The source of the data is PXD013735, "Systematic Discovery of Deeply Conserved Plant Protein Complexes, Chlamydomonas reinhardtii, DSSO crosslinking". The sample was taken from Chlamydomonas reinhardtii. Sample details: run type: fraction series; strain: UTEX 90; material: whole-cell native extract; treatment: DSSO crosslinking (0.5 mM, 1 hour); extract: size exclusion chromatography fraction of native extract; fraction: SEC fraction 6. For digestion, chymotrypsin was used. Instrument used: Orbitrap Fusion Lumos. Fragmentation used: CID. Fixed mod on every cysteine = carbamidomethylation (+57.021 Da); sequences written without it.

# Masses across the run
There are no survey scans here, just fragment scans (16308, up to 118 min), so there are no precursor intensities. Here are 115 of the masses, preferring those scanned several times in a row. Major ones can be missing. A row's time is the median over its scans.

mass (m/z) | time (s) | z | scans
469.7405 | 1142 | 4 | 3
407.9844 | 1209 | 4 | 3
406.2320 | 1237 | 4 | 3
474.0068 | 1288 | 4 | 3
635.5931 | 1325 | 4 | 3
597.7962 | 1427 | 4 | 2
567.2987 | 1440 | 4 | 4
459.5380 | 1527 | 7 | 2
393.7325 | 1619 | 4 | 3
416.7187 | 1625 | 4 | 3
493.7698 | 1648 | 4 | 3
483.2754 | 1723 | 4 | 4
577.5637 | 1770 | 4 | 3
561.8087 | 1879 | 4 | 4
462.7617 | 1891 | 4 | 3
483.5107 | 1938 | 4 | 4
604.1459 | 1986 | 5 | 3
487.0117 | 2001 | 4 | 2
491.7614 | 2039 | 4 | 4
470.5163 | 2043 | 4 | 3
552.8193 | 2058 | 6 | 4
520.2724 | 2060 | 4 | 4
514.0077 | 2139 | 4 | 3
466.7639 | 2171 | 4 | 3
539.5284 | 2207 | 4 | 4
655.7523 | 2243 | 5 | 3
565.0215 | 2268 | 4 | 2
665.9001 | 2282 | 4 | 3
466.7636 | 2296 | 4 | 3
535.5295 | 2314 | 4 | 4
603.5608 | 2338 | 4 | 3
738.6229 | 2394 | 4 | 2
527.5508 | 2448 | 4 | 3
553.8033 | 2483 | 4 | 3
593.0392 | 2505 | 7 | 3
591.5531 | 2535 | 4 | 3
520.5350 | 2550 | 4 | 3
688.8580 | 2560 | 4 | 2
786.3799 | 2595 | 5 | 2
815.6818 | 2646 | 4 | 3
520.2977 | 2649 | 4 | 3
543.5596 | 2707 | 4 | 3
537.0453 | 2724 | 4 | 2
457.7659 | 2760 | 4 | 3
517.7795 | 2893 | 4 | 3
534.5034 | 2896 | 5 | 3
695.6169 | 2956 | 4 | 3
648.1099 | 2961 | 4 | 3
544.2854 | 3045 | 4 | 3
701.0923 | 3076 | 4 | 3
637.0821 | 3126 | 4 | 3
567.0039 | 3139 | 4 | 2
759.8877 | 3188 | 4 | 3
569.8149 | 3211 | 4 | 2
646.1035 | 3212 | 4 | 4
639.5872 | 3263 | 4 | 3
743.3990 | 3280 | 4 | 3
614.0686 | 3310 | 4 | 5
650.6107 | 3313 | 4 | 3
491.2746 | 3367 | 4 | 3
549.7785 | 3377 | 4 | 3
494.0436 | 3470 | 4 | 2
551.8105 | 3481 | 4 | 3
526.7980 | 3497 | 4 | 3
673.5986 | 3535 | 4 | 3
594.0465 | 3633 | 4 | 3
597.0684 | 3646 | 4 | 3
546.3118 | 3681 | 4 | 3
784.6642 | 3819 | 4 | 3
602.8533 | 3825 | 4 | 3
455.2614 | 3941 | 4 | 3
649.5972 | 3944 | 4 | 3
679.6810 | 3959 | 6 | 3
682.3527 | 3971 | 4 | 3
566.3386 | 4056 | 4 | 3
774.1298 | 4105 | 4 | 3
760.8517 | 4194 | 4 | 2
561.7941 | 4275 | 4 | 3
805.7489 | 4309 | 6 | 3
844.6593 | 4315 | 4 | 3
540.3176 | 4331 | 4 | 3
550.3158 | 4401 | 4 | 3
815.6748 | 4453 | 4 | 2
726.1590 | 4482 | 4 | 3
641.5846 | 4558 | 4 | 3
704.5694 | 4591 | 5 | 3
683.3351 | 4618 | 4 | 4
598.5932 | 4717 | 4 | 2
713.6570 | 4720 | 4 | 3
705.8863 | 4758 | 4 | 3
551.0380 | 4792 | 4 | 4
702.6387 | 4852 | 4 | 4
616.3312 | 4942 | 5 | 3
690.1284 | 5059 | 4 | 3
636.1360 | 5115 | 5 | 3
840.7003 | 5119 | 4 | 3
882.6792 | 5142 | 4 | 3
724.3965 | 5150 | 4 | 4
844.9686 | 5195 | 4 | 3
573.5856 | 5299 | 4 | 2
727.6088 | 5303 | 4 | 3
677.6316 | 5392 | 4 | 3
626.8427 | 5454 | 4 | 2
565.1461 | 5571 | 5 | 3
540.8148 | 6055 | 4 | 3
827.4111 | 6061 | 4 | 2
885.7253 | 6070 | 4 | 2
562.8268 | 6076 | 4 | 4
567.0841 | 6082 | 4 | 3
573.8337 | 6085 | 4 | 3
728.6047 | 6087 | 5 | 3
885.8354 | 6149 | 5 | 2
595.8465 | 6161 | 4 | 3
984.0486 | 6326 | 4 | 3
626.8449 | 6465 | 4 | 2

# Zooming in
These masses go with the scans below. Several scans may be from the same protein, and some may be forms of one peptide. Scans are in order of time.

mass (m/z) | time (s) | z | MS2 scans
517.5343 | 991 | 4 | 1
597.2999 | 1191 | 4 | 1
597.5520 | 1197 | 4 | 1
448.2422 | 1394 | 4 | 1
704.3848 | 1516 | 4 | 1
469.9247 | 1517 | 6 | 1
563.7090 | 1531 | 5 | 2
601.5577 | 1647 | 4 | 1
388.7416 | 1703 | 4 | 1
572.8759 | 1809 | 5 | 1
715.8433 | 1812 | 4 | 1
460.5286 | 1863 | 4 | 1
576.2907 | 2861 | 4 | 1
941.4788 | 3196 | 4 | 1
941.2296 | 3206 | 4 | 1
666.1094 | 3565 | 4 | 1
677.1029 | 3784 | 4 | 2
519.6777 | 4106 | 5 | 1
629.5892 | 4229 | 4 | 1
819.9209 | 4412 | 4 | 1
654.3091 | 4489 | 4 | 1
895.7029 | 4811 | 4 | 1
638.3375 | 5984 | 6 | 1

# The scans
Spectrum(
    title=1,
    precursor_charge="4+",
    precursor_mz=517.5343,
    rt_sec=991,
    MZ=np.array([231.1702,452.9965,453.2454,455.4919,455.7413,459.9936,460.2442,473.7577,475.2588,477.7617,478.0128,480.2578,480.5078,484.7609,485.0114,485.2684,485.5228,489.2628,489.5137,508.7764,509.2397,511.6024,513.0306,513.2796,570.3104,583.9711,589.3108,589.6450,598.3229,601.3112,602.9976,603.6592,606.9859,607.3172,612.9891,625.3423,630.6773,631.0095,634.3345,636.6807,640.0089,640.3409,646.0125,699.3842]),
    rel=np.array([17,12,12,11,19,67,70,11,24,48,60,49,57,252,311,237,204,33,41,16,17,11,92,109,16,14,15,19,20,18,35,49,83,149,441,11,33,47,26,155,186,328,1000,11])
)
Fragment assignments: 231.1702: y2, 699.3842: y14++, 475.2588: b12+++, 589.3108: b16+++, 612.9891: b17+++, 646.0125: b18+++, 513.0306: p-H2O++++, 513.2796: p-NH3++++, 589.6450: b16+++ M+1
Best candidate: EVRERAARQGRNPSTGAVL
Estimated probability: 90%
Alternative assignments: none close

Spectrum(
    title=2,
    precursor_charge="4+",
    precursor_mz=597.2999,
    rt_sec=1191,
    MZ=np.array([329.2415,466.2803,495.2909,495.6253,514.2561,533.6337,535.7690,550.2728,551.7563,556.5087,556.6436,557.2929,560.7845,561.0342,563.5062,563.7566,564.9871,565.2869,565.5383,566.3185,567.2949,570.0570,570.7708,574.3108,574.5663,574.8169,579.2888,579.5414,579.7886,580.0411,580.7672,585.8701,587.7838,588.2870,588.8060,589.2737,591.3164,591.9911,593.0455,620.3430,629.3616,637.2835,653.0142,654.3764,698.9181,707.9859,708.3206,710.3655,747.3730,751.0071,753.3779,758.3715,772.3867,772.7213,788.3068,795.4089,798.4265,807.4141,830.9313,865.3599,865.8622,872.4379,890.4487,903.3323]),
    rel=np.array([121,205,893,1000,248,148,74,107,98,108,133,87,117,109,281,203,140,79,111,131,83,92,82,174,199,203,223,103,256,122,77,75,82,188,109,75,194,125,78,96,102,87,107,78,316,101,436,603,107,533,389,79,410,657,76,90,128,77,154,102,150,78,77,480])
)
Fragment assignments: 329.2415: y5++, 585.8701: y9++, 698.9181: y11++, 466.2803: y11+++, 495.2909: y12+++, 533.6337: y13+++, 653.0142: y16+++, 710.3655: y18+++, 753.3779: y19+++, 565.2869: y19++++, 772.3867: y20+++, 579.5414: y20++++, 788.3068: b8, 903.3323: b9, 865.3599: b16++, 593.0455: p-NH3++++, 495.6253: y12+++ M+1, 565.5383: y19++++ M+1, 579.7886: y20++++ M+1, 580.0411: y20++++ M+2, 772.7213: y20+++ M+1, 865.8622: b16++ M+1
Best candidate: AGEGDDKDDSPEVREEKRKLL
Estimated probability: 90%
Alternative assignments: none close

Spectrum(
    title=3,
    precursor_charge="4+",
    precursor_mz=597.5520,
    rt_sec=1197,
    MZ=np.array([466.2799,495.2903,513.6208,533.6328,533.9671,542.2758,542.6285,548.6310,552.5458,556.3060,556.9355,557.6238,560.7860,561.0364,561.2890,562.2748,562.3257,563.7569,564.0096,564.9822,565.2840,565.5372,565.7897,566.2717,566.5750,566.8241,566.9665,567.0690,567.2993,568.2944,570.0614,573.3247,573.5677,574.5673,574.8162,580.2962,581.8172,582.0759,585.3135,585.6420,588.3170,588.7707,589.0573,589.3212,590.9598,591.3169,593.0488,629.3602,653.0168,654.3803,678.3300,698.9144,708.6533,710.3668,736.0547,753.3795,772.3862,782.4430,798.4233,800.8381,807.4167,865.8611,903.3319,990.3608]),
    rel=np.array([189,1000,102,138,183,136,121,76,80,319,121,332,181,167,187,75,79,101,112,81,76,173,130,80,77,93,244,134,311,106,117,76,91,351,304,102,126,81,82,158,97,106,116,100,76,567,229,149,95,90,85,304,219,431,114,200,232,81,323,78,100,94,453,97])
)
Fragment assignments: 698.9144: y11++, 466.2799: y11+++, 495.2903: y12+++, 533.6328: y13+++, 653.0168: y16+++, 710.3668: y18+++, 753.3795: y19+++, 565.2840: y19++++, 772.3862: y20+++, 903.3319: b9, 990.3608: b10, 800.8381: b15++, 593.0488: p-NH3++++, 533.9671: y13+++ M+1, 565.5372: y19++++ M+1, 565.7897: y19++++ M+2
Best candidate: AGEGDDKDDSPEVREEKRKLL picked at isotope +1
Estimated probability: 90%
Alternative assignments: none close

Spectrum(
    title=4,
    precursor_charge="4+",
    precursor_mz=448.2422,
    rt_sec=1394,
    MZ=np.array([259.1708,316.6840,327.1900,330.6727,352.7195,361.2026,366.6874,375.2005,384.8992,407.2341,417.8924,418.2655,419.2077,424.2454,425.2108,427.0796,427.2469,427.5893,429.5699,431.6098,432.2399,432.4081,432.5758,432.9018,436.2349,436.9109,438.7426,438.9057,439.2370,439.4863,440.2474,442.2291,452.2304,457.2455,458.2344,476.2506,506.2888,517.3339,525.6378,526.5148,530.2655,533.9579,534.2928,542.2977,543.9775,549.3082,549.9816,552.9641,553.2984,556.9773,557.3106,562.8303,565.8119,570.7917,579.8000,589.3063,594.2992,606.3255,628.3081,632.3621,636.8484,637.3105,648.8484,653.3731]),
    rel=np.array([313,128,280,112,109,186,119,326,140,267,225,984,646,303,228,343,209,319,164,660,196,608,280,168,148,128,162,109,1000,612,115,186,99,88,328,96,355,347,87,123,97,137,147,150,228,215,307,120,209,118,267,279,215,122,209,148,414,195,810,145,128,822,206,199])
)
Fragment assignments: 418.2655: y4, 517.3339: y5, 259.1708: y5++, 632.3621: y6, 316.6840: y6++, 565.8119: y10++, 438.9057: y12+++, 476.2506: b4, 330.6727: b6++, 530.2655: b9++, 579.8000: b10++, 637.3105: b11++, 425.2108: b11+++, 458.2344: b12+++, 648.8484: y12-H2O++, 570.7917: b10-H2O++, 628.3081: b11-H2O++, 432.2399: p-CH4SO++++
Best candidate: KM[Oxidation]ISPSNREVDVGKTL
Estimated probability: 90%
Alternative assignments: none close

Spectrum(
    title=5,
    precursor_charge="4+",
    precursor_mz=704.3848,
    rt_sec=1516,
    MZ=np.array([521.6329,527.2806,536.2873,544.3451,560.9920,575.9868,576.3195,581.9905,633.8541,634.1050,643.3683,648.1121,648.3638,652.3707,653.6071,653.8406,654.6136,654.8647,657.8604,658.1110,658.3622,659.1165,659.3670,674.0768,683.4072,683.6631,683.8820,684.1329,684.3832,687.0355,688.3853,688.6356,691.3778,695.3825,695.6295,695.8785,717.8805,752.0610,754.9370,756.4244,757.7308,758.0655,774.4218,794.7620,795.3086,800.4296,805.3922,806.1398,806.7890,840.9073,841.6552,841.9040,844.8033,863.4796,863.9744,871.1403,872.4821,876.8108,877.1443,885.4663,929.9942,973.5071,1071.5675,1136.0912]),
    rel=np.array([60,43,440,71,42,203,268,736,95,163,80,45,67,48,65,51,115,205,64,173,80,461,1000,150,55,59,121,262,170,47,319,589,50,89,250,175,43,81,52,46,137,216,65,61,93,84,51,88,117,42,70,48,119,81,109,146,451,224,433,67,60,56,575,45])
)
Fragment assignments: 795.3086: y7, 717.8805: y13++, 774.4218: y14++, 872.4821: y16++, 581.9905: y16+++, 929.9942: y17++, 973.5071: y18++, 687.0355: y19+++, 1136.0912: y21++, 757.7308: y21+++, 800.4296: y22+++, 876.8108: y24+++, 657.8604: y24++++, 544.3451: b5, 756.4244: b7, 1071.5675: b10, 536.2873: b10++, 754.9370: b14++, 674.0768: b19+++, 806.7890: b23+++, 844.8033: b24+++, 863.4796: y16-H2O++, 863.9744: y16-NH3++, 527.2806: b10-H2O++, 688.3853: p-CH4SO++++, 658.1110: y24++++ M+1, 658.3622: y24++++ M+2, 688.6356: p-CH4SO++++ M+1, 758.0655: y21+++ M+1, 877.1443: y24+++ M+1
Best candidate: SVTKKPDLSDPVLKAKLAKGM[Oxidation]GHNTY
Estimated probability: 99%
Alternative assignments: none close

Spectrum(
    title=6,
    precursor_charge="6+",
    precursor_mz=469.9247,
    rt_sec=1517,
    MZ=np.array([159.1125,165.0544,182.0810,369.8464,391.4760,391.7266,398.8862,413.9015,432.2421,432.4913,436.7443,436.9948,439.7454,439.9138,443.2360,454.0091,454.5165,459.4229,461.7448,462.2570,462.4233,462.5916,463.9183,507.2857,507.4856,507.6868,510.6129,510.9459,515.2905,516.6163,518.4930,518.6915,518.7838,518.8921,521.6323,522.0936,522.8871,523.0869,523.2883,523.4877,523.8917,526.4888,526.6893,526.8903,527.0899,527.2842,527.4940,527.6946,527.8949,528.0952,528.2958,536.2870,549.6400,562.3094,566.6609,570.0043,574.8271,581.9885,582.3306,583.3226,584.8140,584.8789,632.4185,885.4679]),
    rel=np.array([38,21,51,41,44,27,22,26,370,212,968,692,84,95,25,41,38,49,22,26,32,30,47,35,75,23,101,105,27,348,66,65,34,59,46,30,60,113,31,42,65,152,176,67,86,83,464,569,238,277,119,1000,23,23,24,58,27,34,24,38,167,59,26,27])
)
Fragment assignments: 182.0810: y1, 369.8464: y10+++, 516.6163: y14+++, 549.6400: y15+++, 581.9885: y16+++, 536.2870: b10++, 584.8140: b11++, 570.0043: b16+++, 527.2842: b10-H2O++, 159.1125: a2
Best candidate: SVTKKPDLSDPVLKAKLAKGM[Oxidation]GHNTY
Estimated probability: 60%
Alternative assignments: none close

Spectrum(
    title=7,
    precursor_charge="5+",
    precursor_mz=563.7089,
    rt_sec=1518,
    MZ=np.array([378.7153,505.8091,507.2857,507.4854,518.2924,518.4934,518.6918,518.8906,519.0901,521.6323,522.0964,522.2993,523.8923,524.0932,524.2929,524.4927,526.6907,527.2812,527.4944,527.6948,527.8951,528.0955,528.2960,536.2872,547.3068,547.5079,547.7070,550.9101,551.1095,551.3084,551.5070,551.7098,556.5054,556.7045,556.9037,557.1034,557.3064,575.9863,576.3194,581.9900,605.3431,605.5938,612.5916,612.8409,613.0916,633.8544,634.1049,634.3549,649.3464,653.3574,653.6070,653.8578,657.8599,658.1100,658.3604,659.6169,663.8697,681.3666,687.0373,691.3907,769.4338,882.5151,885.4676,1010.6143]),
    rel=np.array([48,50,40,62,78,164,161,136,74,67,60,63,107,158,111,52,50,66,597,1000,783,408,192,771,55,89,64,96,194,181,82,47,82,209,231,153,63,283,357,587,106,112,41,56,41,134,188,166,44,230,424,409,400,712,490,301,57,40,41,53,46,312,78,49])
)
The same neutral mass as scan 5, at another charge and at about the same time. The peaks in common include scan 5's b10++, y16+++ and y19+++.
Fragment assignments: 581.9900: y16+++, 649.3464: y18+++, 687.0373: y19+++, 378.7153: b7++, 536.2872: b10++, 634.3549: b12++, 1010.6143: b19++, 527.2812: b10-H2O++, 550.9101: p-CH4SO^5, 551.1095: p-CH4SO^5 M+1, 551.3084: p-CH4SO^5 M+2, 551.5070: p-CH4SO^5 M+3
Best candidate: SVTKKPDLSDPVLKAKLAKGM[Oxidation]GHNTY
Estimated probability: 60%
Alternative assignments: none close

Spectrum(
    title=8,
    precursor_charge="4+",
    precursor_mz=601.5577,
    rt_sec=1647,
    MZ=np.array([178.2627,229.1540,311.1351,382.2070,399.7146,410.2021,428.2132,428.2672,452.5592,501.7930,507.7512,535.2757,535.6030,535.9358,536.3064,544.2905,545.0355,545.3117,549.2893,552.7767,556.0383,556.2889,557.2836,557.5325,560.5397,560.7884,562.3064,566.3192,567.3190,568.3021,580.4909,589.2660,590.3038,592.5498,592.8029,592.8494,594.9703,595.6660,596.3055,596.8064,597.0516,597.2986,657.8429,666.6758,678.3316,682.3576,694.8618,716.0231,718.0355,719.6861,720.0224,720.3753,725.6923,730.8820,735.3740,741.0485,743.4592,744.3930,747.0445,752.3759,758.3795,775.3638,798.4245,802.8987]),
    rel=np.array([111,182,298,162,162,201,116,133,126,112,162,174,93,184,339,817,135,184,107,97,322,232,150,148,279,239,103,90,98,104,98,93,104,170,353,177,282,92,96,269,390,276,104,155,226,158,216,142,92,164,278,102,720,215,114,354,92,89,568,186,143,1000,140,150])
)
Fragment assignments: 694.8618: y12++, 752.3759: y13++, 802.8987: y14++, 535.6030: y14+++, 798.4245: b8, 399.7146: b8++, 507.7512: b10++, 657.8429: b13++, 562.3064: b16+++, 741.0485: b21+++, 596.8064: p-H2O++++, 597.0516: p-NH3++++, 535.9358: y14+++ M+1, 597.2986: p-NH3++++ M+1
Best candidate: KRNVGAGDTDATKKEIEQAAHY picked at isotope +1
Estimated probability: 90%
Alternative assignments: none close

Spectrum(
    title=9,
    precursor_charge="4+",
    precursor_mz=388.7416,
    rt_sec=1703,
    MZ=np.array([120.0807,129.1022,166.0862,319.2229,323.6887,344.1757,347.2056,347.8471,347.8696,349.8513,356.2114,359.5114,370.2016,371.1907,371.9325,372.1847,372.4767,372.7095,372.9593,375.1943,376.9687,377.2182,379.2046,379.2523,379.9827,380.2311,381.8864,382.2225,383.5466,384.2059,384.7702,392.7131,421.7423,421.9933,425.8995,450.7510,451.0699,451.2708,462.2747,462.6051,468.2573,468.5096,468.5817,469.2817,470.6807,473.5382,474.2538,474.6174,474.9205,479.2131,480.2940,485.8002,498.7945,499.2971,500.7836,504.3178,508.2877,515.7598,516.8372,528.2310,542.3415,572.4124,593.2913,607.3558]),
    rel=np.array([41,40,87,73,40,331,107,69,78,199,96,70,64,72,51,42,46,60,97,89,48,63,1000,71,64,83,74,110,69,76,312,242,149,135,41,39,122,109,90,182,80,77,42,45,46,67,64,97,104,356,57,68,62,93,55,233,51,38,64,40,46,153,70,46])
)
Fragment assignments: 572.4124: y5, 384.7702: y7++, 485.8002: y9++, 542.3415: y10++, 129.1022: b2++, 392.7131: b7++, 451.2708: b4-H2O
Best candidate: KKPDLSDPVLKAKL
Estimated probability: 90%
Alternative assignments: none close

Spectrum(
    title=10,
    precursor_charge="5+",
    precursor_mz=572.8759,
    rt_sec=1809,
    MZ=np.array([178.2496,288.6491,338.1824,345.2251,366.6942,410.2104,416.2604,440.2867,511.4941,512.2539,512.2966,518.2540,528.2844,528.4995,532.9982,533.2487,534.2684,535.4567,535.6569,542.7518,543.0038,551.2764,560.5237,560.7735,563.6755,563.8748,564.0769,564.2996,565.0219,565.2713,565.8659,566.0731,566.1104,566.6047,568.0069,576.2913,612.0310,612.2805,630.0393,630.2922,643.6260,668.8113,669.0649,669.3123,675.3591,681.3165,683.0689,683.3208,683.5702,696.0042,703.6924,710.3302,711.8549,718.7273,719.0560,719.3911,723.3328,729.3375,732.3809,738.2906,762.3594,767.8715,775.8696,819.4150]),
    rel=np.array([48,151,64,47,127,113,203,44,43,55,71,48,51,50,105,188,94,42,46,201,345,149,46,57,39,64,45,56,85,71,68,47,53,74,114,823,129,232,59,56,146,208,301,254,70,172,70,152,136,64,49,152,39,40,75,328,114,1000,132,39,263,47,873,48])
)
Fragment assignments: 345.2251: y3, 416.2604: y4, 576.2913: y5, 288.6491: y5++, 675.3591: y6, 338.1824: y6++, 732.3809: y7, 366.6942: y7++, 819.4150: y8, 410.2104: y8++, 533.2487: y26^5, 643.6260: b19+++, 681.3165: b20+++, 710.3302: b21+++, 729.3375: b22+++, 762.3594: b23+++
Best candidate: VVRRRGVGEDGGDEGGCGDLSGVCARGL
Estimated probability: 90%
Alternative assignments: none close

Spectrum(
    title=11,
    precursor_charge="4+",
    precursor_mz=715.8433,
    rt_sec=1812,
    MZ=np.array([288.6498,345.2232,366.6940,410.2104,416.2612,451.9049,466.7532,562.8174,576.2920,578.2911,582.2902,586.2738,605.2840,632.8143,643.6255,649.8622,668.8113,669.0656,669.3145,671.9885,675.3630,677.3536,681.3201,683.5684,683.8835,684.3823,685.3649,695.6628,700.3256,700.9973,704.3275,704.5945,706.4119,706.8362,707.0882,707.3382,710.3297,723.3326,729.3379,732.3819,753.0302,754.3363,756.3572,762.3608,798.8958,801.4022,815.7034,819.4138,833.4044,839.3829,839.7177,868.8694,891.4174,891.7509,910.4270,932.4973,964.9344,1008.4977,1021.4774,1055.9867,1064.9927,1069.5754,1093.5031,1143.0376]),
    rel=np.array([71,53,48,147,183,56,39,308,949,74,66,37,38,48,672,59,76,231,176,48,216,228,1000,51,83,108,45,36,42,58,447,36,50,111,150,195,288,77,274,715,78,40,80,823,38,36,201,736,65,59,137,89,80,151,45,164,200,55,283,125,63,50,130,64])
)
Same neutral mass as scan 10, at another charge and at about the same time. Shared peaks include scan 10's y4, y5, y5++, y6, y7, y7++, y8 and y8++.
Fragment assignments: 345.2232: y3, 416.2612: y4, 576.2920: y5, 288.6498: y5++, 675.3630: y6, 732.3819: y7, 366.6940: y7++, 819.4138: y8, 410.2104: y8++, 932.4973: y9, 466.7532: y9++, 754.3363: y15++, 868.8694: y18++, 562.8174: b10++, 677.3536: b13++, 451.9049: b13+++, 798.8958: b16++, 586.2738: b17+++, 605.2840: b18+++, 964.9344: b19++, 643.6255: b19+++, 1021.4774: b20++, 681.3201: b20+++, 1064.9927: b21++, 710.3297: b21+++, 1093.5031: b22++, 729.3379: b22+++, 1143.0376: b23++, 762.3608: b23+++, 815.7034: b24+++, 839.3829: b25+++, 891.4174: b26+++, 910.4270: b27+++, 801.4022: y8-H2O, 1055.9867: b21-H2O++, 839.7177: b25+++ M+1, 891.7509: b26+++ M+1
Best candidate: VVRRRGVGEDGGDEGGCGDLSGVCARGL
Estimated probability: 99%
Alternative assignments: none close

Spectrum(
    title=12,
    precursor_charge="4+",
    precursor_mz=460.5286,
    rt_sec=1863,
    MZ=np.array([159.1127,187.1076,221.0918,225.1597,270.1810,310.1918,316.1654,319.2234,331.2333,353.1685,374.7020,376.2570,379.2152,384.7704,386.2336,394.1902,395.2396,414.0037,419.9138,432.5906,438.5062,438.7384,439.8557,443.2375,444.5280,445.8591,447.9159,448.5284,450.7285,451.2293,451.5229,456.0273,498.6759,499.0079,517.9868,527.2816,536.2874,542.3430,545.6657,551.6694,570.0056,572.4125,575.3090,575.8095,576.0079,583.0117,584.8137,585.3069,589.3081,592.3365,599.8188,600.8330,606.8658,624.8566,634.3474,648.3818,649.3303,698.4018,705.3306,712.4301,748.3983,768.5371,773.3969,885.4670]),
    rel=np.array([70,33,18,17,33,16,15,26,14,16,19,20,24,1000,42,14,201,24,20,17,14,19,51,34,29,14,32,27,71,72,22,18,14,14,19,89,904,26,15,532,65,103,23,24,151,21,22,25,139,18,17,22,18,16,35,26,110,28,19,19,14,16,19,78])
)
Compared with scan 9, the neutral mass is about 287.15 Da heavier. Recurring here: that scan's y5, y7++ and y10++. Shifted by that mass, divided by the ion's charge: scan 9's b7++ to 536.2874 (b10++ here).
Fragment assignments: 331.2333: y3, 572.4125: y5, 768.5371: y7, 384.7704: y7++, 542.3430: y10++, 648.3818: y12++, 432.5906: y12+++, 712.4301: y13++, 517.9868: y14+++, 551.6694: y15+++, 414.0037: y15++++, 187.1076: b2, 536.2874: b10++, 584.8137: b11++, 634.3474: b12++, 570.0056: b16+++, 376.2570: y7-NH3++, 527.2816: b10-H2O++, 575.8095: b11-H2O++, 159.1127: a2, 456.0273: p-H2O++++
Best candidate: SVTKKPDLSDPVLKAKL
Estimated probability: 99%
Alternative assignments: none close

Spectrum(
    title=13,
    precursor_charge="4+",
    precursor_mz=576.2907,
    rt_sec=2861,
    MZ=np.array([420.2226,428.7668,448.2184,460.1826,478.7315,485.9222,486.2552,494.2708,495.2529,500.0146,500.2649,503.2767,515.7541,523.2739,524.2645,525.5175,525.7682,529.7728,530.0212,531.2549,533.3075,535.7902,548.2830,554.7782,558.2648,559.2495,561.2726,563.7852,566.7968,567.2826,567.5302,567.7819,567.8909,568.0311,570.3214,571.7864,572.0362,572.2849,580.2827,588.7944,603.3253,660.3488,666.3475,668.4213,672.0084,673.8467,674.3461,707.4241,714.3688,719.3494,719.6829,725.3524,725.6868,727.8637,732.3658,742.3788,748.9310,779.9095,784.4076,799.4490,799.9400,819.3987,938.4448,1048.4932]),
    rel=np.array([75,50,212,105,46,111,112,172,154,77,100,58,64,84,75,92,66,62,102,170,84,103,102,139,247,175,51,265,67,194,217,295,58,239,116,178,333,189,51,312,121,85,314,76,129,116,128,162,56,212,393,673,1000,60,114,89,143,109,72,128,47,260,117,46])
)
Fragment assignments: 603.3253: y4, 732.3658: y5, 819.3987: y6, 478.7315: y7++, 563.7852: y9++, 672.0084: y17+++, 725.3524: y18+++, 588.7944: b10++, 673.8467: b12++, 495.2529: b13+++, 524.2645: b14+++, 567.2826: b15+++, 938.4448: y7-H2O, 554.7782: y9-H2O++, 580.2827: b10-NH3++, 571.7864: p-H2O++++, 572.0362: p-NH3++++, 548.2830: internal RYDI, 572.2849: p-NH3++++ M+1, 674.3461: b12++ M+1, 725.6868: y18+++ M+1
Best candidate: KCGVISPRYDIGHSEIERW
Estimated probability: 90%
Alternative assignments: none close

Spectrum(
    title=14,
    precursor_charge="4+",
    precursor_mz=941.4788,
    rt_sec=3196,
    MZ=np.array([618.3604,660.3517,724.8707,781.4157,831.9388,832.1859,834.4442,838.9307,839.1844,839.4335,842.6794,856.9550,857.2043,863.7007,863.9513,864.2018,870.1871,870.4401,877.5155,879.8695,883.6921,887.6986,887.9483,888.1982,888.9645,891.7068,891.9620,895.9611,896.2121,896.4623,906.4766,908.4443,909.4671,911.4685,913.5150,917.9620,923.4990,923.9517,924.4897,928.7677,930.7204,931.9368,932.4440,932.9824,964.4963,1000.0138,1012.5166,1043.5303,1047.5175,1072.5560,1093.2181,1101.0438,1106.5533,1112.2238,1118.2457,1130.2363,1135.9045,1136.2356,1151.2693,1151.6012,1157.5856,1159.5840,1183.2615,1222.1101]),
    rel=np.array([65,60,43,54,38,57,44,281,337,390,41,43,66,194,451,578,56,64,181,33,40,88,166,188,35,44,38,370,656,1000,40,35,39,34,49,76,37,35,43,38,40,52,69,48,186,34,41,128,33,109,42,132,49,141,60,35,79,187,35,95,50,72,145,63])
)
Fragment assignments: 1047.5175: y9, 964.4963: y17++, 1000.0138: y18++, 917.9620: b18++, 1159.5840: b22++, 1072.5560: b31+++, 1118.2457: b32+++, 1151.2693: b33+++, 1151.6012: b33+++ M+1
Best candidate: AETGGSTKVVAYDQIDKAPEEKARGITINATHVEY picked at isotope +1
Estimated probability: 45%
Alternative assignments: none close

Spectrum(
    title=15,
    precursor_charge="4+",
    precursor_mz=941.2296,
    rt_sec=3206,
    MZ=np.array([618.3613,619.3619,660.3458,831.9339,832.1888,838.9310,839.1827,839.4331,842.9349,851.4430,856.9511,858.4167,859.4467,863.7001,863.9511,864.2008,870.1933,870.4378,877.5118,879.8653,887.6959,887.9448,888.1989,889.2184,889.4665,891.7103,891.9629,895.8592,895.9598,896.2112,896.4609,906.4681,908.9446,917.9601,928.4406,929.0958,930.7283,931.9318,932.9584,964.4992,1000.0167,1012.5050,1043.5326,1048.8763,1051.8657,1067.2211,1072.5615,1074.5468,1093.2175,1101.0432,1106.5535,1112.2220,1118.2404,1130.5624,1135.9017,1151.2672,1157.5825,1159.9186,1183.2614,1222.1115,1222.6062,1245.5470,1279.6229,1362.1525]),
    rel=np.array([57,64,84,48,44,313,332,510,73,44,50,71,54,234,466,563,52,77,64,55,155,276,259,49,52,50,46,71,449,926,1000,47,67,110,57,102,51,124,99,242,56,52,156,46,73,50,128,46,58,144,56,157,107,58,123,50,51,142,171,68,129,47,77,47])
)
Fragment assignments: 851.4430: y15++, 964.4992: y17++, 1000.0167: y18++, 1279.6229: b13, 917.9601: b18++, 1072.5615: b31+++, 1118.2404: b32+++, 1151.2672: b33+++, 928.4406: y8-H2O, 842.9349: y15-NH3++, 908.9446: b18-H2O++
Best candidate: AETGGSTKVVAYDQIDKAPEEKARGITINATHVEY
Estimated probability: 60%
Alternative assignments: none close

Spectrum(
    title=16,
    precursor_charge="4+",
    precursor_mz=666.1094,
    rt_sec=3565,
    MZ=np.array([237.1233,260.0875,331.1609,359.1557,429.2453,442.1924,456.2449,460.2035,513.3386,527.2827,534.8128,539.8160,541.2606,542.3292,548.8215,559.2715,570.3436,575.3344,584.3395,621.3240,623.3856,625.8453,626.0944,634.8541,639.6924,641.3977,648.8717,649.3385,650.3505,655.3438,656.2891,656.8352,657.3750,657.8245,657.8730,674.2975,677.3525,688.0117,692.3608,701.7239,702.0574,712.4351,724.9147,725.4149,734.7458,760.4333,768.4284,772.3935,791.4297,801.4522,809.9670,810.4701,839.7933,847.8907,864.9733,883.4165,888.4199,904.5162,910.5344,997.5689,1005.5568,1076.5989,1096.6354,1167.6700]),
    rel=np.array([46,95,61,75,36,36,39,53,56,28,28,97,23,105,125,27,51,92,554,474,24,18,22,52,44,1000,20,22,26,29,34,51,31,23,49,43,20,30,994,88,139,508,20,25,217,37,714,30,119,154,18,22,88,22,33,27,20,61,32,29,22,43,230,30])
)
Fragment assignments: 513.3386: y5, 724.9147: y14++, 760.4333: y15++, 809.9670: y16++, 701.7239: y21+++, 734.7458: y22+++, 768.4284: y23+++, 801.4522: y24+++, 839.7933: y25+++, 260.0875: b3, 359.1557: b4, 460.2035: b5, 559.2715: b6, 674.2975: b7, 442.1924: b5-H2O, 541.2606: b6-H2O, 656.2891: b7-H2O, 331.1609: a4, 702.0574: y21+++ M+1, 725.4149: y14++ M+1, 810.4701: y16++ M+1
Best candidate: SGDVTVDPSGKVAINTSIHNVGPGVKL
Estimated probability: 90%
Alternative assignments: none close

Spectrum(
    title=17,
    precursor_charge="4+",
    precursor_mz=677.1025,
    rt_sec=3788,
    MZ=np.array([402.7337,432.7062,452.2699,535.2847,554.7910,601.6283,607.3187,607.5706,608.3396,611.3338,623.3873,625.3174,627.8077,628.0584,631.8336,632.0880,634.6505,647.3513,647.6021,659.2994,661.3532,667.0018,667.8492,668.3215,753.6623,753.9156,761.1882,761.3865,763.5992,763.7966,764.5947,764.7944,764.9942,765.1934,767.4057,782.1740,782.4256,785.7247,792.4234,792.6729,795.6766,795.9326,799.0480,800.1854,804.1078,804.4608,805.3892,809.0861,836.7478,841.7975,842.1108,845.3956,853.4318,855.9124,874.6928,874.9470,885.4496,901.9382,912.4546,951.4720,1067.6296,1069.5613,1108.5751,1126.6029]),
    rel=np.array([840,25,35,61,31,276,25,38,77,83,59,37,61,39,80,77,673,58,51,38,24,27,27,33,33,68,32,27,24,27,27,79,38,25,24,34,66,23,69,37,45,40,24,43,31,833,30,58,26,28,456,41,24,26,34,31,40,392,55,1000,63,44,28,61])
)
Fragment assignments: 608.3396: y5, 804.4608: y7, 402.7337: y7++, 452.2699: y8++, 845.3956: b14++, 901.9382: b15++, 601.6283: b15+++, 951.4720: b16++, 634.6505: b16+++, 667.0018: b17+++, 809.0861: b21+++, 842.1108: b22+++, 623.3873: internal PVQKAV
Best candidate: M[Oxidation]ASENLTDRRLEQELVPVQKAVY
Estimated probability: 90%
Alternative assignments: none close

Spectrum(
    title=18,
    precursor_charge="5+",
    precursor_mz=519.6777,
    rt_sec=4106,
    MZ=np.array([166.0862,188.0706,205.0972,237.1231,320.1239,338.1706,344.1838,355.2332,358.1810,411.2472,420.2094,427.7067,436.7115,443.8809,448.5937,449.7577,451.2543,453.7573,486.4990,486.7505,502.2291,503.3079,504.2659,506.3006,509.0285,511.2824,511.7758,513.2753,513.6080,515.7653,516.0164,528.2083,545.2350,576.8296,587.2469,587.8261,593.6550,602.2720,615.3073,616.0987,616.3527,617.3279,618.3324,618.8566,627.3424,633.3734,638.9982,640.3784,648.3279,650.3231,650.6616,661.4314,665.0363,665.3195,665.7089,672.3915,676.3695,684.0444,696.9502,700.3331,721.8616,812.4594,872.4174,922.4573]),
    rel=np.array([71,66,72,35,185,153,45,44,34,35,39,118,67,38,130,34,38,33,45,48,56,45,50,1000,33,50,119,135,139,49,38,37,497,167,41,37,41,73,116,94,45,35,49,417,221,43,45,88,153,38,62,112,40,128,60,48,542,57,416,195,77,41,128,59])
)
Fragment assignments: 166.0862: y1, 576.8296: y9++, 633.3734: y10++, 593.6550: y14+++, 627.3424: y15+++, 665.0363: y16+++, 602.2720: b5, 358.1810: b6++, 486.7505: b8++, 665.3195: b11++, 443.8809: b11+++, 721.8616: b12++, 511.2824: y8-H2O++, 511.7758: y8-NH3++
Best candidate: CRDIGITRNENIIQLPRLEHF
Estimated probability: 90%
Alternative assignments: none close

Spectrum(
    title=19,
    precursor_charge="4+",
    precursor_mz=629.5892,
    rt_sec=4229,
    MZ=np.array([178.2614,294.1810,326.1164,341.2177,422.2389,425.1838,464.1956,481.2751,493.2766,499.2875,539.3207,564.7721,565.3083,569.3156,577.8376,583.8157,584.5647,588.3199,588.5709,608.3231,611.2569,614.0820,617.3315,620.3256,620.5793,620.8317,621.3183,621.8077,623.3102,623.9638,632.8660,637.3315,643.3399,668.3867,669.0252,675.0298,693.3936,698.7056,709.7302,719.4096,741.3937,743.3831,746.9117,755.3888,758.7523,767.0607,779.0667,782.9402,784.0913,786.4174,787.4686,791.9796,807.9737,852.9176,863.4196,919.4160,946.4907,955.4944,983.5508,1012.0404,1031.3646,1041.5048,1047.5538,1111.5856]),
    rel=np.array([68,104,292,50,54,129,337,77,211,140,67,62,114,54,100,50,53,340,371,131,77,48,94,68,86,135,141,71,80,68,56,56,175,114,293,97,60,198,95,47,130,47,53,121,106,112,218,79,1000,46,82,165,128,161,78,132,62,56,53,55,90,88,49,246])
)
Fragment assignments: 294.1810: y2, 422.2389: y3, 493.2766: y4, 693.3936: y6, 632.8660: b13++, 668.3867: b14++, 782.9402: b16++, 565.3083: b17+++, 608.3231: b18+++, 955.4944: b19++, 637.3315: b19+++, 1012.0404: b20++, 675.0298: b20+++, 1047.5538: b21++, 698.7056: b21+++, 1111.5856: b22++, 741.3937: b22+++, 784.0913: b23+++, 946.4907: b19-H2O++
Best candidate: KAAAPDALIAKVDATQEESLAQKF
Estimated probability: 90%
Alternative assignments: none close

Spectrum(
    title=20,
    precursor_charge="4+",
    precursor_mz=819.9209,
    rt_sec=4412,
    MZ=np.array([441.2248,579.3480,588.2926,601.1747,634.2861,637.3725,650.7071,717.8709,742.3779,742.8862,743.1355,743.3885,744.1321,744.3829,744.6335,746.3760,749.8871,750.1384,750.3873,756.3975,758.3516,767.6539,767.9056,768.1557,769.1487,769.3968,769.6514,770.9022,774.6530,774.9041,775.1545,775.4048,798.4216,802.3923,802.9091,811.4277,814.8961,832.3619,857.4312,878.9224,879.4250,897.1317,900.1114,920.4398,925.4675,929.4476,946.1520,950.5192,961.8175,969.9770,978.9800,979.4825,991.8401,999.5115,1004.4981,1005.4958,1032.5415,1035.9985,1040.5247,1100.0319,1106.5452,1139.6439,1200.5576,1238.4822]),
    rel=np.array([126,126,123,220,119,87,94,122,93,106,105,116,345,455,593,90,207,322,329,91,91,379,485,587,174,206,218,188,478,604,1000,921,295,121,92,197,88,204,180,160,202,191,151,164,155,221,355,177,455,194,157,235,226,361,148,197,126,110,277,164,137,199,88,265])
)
Fragment assignments: 579.3480: y5, 950.5192: y8, 897.1317: y24+++, 946.1520: y25+++, 991.8401: y26+++, 744.1321: y26++++, 441.2248: b4, 588.2926: b5, 832.3619: b7, 758.3516: b14++, 814.8961: b15++, 878.9224: b16++, 929.4476: b17++, 978.9800: b18++, 1035.9985: b19++, 1100.0319: b20++, 900.1114: b24+++, 961.8175: b26+++, 999.5115: b27+++, 1032.5415: b28+++, 920.4398: b17-H2O++, 969.9770: b18-H2O++, 744.3829: y26++++ M+1, 744.6335: y26++++ M+2, 879.4250: b16++ M+1, 979.4825: b18++ M+1
Best candidate: GFVHFEDQAAADRAIQTVNQKEIEGKIVY
Estimated probability: 99%
Alternative assignments: none close

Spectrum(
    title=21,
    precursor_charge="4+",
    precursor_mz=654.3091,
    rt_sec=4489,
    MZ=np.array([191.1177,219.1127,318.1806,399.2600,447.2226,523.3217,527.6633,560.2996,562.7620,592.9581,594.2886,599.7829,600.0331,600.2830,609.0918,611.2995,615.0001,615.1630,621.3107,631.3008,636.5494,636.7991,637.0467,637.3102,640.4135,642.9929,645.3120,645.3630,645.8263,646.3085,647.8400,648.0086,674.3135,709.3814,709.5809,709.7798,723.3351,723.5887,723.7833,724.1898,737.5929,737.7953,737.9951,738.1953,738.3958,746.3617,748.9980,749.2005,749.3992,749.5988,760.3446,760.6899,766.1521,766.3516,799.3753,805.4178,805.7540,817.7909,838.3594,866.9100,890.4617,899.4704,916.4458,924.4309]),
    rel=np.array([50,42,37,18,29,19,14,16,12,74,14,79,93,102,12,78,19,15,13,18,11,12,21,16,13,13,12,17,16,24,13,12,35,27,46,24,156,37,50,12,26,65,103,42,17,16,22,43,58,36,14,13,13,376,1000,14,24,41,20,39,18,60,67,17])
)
Fragment assignments: 560.2996: y10++, 746.3617: y14++, 592.9581: y16+++, 631.3008: y17+++, 674.3135: y18+++, 766.3516: y20+++, 799.3753: y21+++, 599.7829: y21++++, 636.5494: y22++++, 219.1127: b2, 318.1806: b3, 447.2226: b4, 594.2886: b5, 723.3351: b6, 838.3594: b7, 191.1177: a2, 600.0331: y21++++ M+1, 600.2830: y21++++ M+2, 636.7991: y22++++ M+1, 637.0467: y22++++ M+2
Best candidate: AFVEFEDERDAADAVRGRDGIEF
Estimated probability: 90%
Alternative assignments: none close

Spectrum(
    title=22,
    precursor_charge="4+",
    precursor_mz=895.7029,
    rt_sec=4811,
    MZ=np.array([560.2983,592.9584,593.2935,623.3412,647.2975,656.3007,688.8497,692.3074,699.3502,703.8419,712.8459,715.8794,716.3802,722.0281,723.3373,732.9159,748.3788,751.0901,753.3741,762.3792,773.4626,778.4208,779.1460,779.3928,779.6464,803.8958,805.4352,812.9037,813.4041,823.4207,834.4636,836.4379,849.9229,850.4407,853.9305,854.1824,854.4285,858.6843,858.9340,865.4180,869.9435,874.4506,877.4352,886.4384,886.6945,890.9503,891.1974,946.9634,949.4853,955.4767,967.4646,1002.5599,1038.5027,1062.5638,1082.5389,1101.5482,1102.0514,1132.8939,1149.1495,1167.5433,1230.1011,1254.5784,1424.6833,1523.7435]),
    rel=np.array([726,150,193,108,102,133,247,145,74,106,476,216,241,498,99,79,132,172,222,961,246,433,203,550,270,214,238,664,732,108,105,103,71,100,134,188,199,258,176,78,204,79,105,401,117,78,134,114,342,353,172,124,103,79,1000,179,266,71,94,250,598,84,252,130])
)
Fragment assignments: 949.4853: y8, 560.2983: y10++, 688.8497: y13++, 592.9584: y16+++, 723.3373: y19+++, 1101.5482: b19++, 1230.1011: b22++, 890.9503: p-NH3++++, 593.2935: y16+++ M+1, 891.1974: p-NH3++++ M+1, 1102.0514: b19++ M+1
Best candidate: KIGPRPPAFAFVEFEDERDAADAVRGRDGIEF picked at isotope +2
Estimated probability: 60%
Alternative assignments: none close

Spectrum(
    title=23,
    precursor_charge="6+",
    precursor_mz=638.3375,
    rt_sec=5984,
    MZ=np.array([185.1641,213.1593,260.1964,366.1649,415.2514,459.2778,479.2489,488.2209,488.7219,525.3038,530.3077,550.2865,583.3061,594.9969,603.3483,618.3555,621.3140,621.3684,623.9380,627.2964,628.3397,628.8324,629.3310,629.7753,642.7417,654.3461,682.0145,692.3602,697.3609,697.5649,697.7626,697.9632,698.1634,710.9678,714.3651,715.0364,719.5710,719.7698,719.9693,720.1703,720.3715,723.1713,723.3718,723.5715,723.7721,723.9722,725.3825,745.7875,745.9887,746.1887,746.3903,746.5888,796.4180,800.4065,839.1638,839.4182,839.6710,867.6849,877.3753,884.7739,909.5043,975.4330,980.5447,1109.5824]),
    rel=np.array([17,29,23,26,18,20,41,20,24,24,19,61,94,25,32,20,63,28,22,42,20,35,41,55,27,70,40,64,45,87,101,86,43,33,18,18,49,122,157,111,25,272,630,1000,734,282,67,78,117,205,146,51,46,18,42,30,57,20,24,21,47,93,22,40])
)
Fragment assignments: none made
Best candidate: unassigned

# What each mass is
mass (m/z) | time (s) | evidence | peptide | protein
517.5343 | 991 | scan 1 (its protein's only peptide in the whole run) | EVRERAARQGRNPSTGAVL | Uncharacterized protein (A0A2K3DPX1) (rests on one peptide)
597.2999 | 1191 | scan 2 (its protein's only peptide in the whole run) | AGEGDDKDDSPEVREEKRKLL | Polycystin cation channel PKD1/PKD2 domain-containing protein (A0A2K3CPX6) (rests on one peptide)
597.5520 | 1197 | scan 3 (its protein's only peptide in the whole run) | AGEGDDKDDSPEVREEKRKLL picked at isotope +1 | Polycystin cation channel PKD1/PKD2 domain-containing protein (A0A2K3CPX6) (rests on one peptide)
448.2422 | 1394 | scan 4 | KM[Oxidation]ISPSNREVDVGKTL | Geranylgeranyl diphosphate reductase, chloroplastic (A8HNE8)
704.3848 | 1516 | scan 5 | SVTKKPDLSDPVLKAKLAKGM[Oxidation]GHNTY | petD
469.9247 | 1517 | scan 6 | SVTKKPDLSDPVLKAKLAKGM[Oxidation]GHNTY (uncertain) | petD, if the peptide is right
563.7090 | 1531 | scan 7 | SVTKKPDLSDPVLKAKLAKGM[Oxidation]GHNTY (uncertain) | petD, if the peptide is right
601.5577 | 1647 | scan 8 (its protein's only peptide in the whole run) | KRNVGAGDTDATKKEIEQAAHY picked at isotope +1 | Polycystin cation channel PKD1/PKD2 domain-containing protein (A0A2K3CPX6) (rests on one peptide)
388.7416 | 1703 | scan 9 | KKPDLSDPVLKAKL | petD
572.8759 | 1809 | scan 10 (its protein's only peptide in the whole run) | VVRRRGVGEDGGDEGGCGDLSGVCARGL | Pherophorin domain-containing protein (A0A2K3E0K4) (rests on one peptide)
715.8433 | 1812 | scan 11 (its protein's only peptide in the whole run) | VVRRRGVGEDGGDEGGCGDLSGVCARGL | Pherophorin domain-containing protein (A0A2K3E0K4) (rests on one peptide)
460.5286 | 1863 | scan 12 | SVTKKPDLSDPVLKAKL | petD
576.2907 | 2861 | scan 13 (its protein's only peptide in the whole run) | KCGVISPRYDIGHSEIERW | Uncharacterized protein (A8JE07) (rests on one peptide)
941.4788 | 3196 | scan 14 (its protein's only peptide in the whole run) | AETGGSTKVVAYDQIDKAPEEKARGITINATHVEY picked at isotope +1 (only a guess) | Elongation factor Tu (A0A2K3DML6), if the peptide is right (rests on one peptide)
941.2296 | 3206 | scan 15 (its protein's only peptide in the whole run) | AETGGSTKVVAYDQIDKAPEEKARGITINATHVEY (uncertain) | Elongation factor Tu (A0A2K3DML6), if the peptide is right (rests on one peptide)
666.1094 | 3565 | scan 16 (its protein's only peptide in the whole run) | SGDVTVDPSGKVAINTSIHNVGPGVKL | Uncharacterized protein (A8HPF4) (rests on one peptide)
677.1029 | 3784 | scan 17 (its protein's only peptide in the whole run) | M[Oxidation]ASENLTDRRLEQELVPVQKAVY | Maintenance of Photosystem II under High light 2 C-terminal domain-containing protein (A8HY43) (rests on one peptide)
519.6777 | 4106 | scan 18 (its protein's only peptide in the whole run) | CRDIGITRNENIIQLPRLEHF | glutamine--tRNA ligase (A0A2K3CXL9) (rests on one peptide)
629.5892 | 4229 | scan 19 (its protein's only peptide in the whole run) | KAAAPDALIAKVDATQEESLAQKF | PDI (rests on one peptide)
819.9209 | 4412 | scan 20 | GFVHFEDQAAADRAIQTVNQKEIEGKIVY | Polyadenylate-binding protein (A0A2K3E7A5)
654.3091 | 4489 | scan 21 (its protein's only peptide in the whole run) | AFVEFEDERDAADAVRGRDGIEF | RRM domain-containing protein (A8HQ72) (rests on one peptide)
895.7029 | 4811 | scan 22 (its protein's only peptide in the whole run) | KIGPRPPAFAFVEFEDERDAADAVRGRDGIEF picked at isotope +2 (uncertain) | RRM domain-containing protein (A8HQ72), if the peptide is right (rests on one peptide)
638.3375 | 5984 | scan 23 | no label | -

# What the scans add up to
- Scans 2, 3 and 8: 2 peptides of Polycystin cation channel PKD1/PKD2 domain-containing protein (CHLRE_17g715300v5, A0A2K3CPX6). These scans cover residues 1462-1482 and 1523-1544 of its 1644 residues.
- Scans 5, 9 and 12: 3 peptides of Cytochrome b6-f complex subunit 4 (petD, P23230). These scans cover residues 2-27 of its 160 residues. Scans 6 and 7 may belong here too.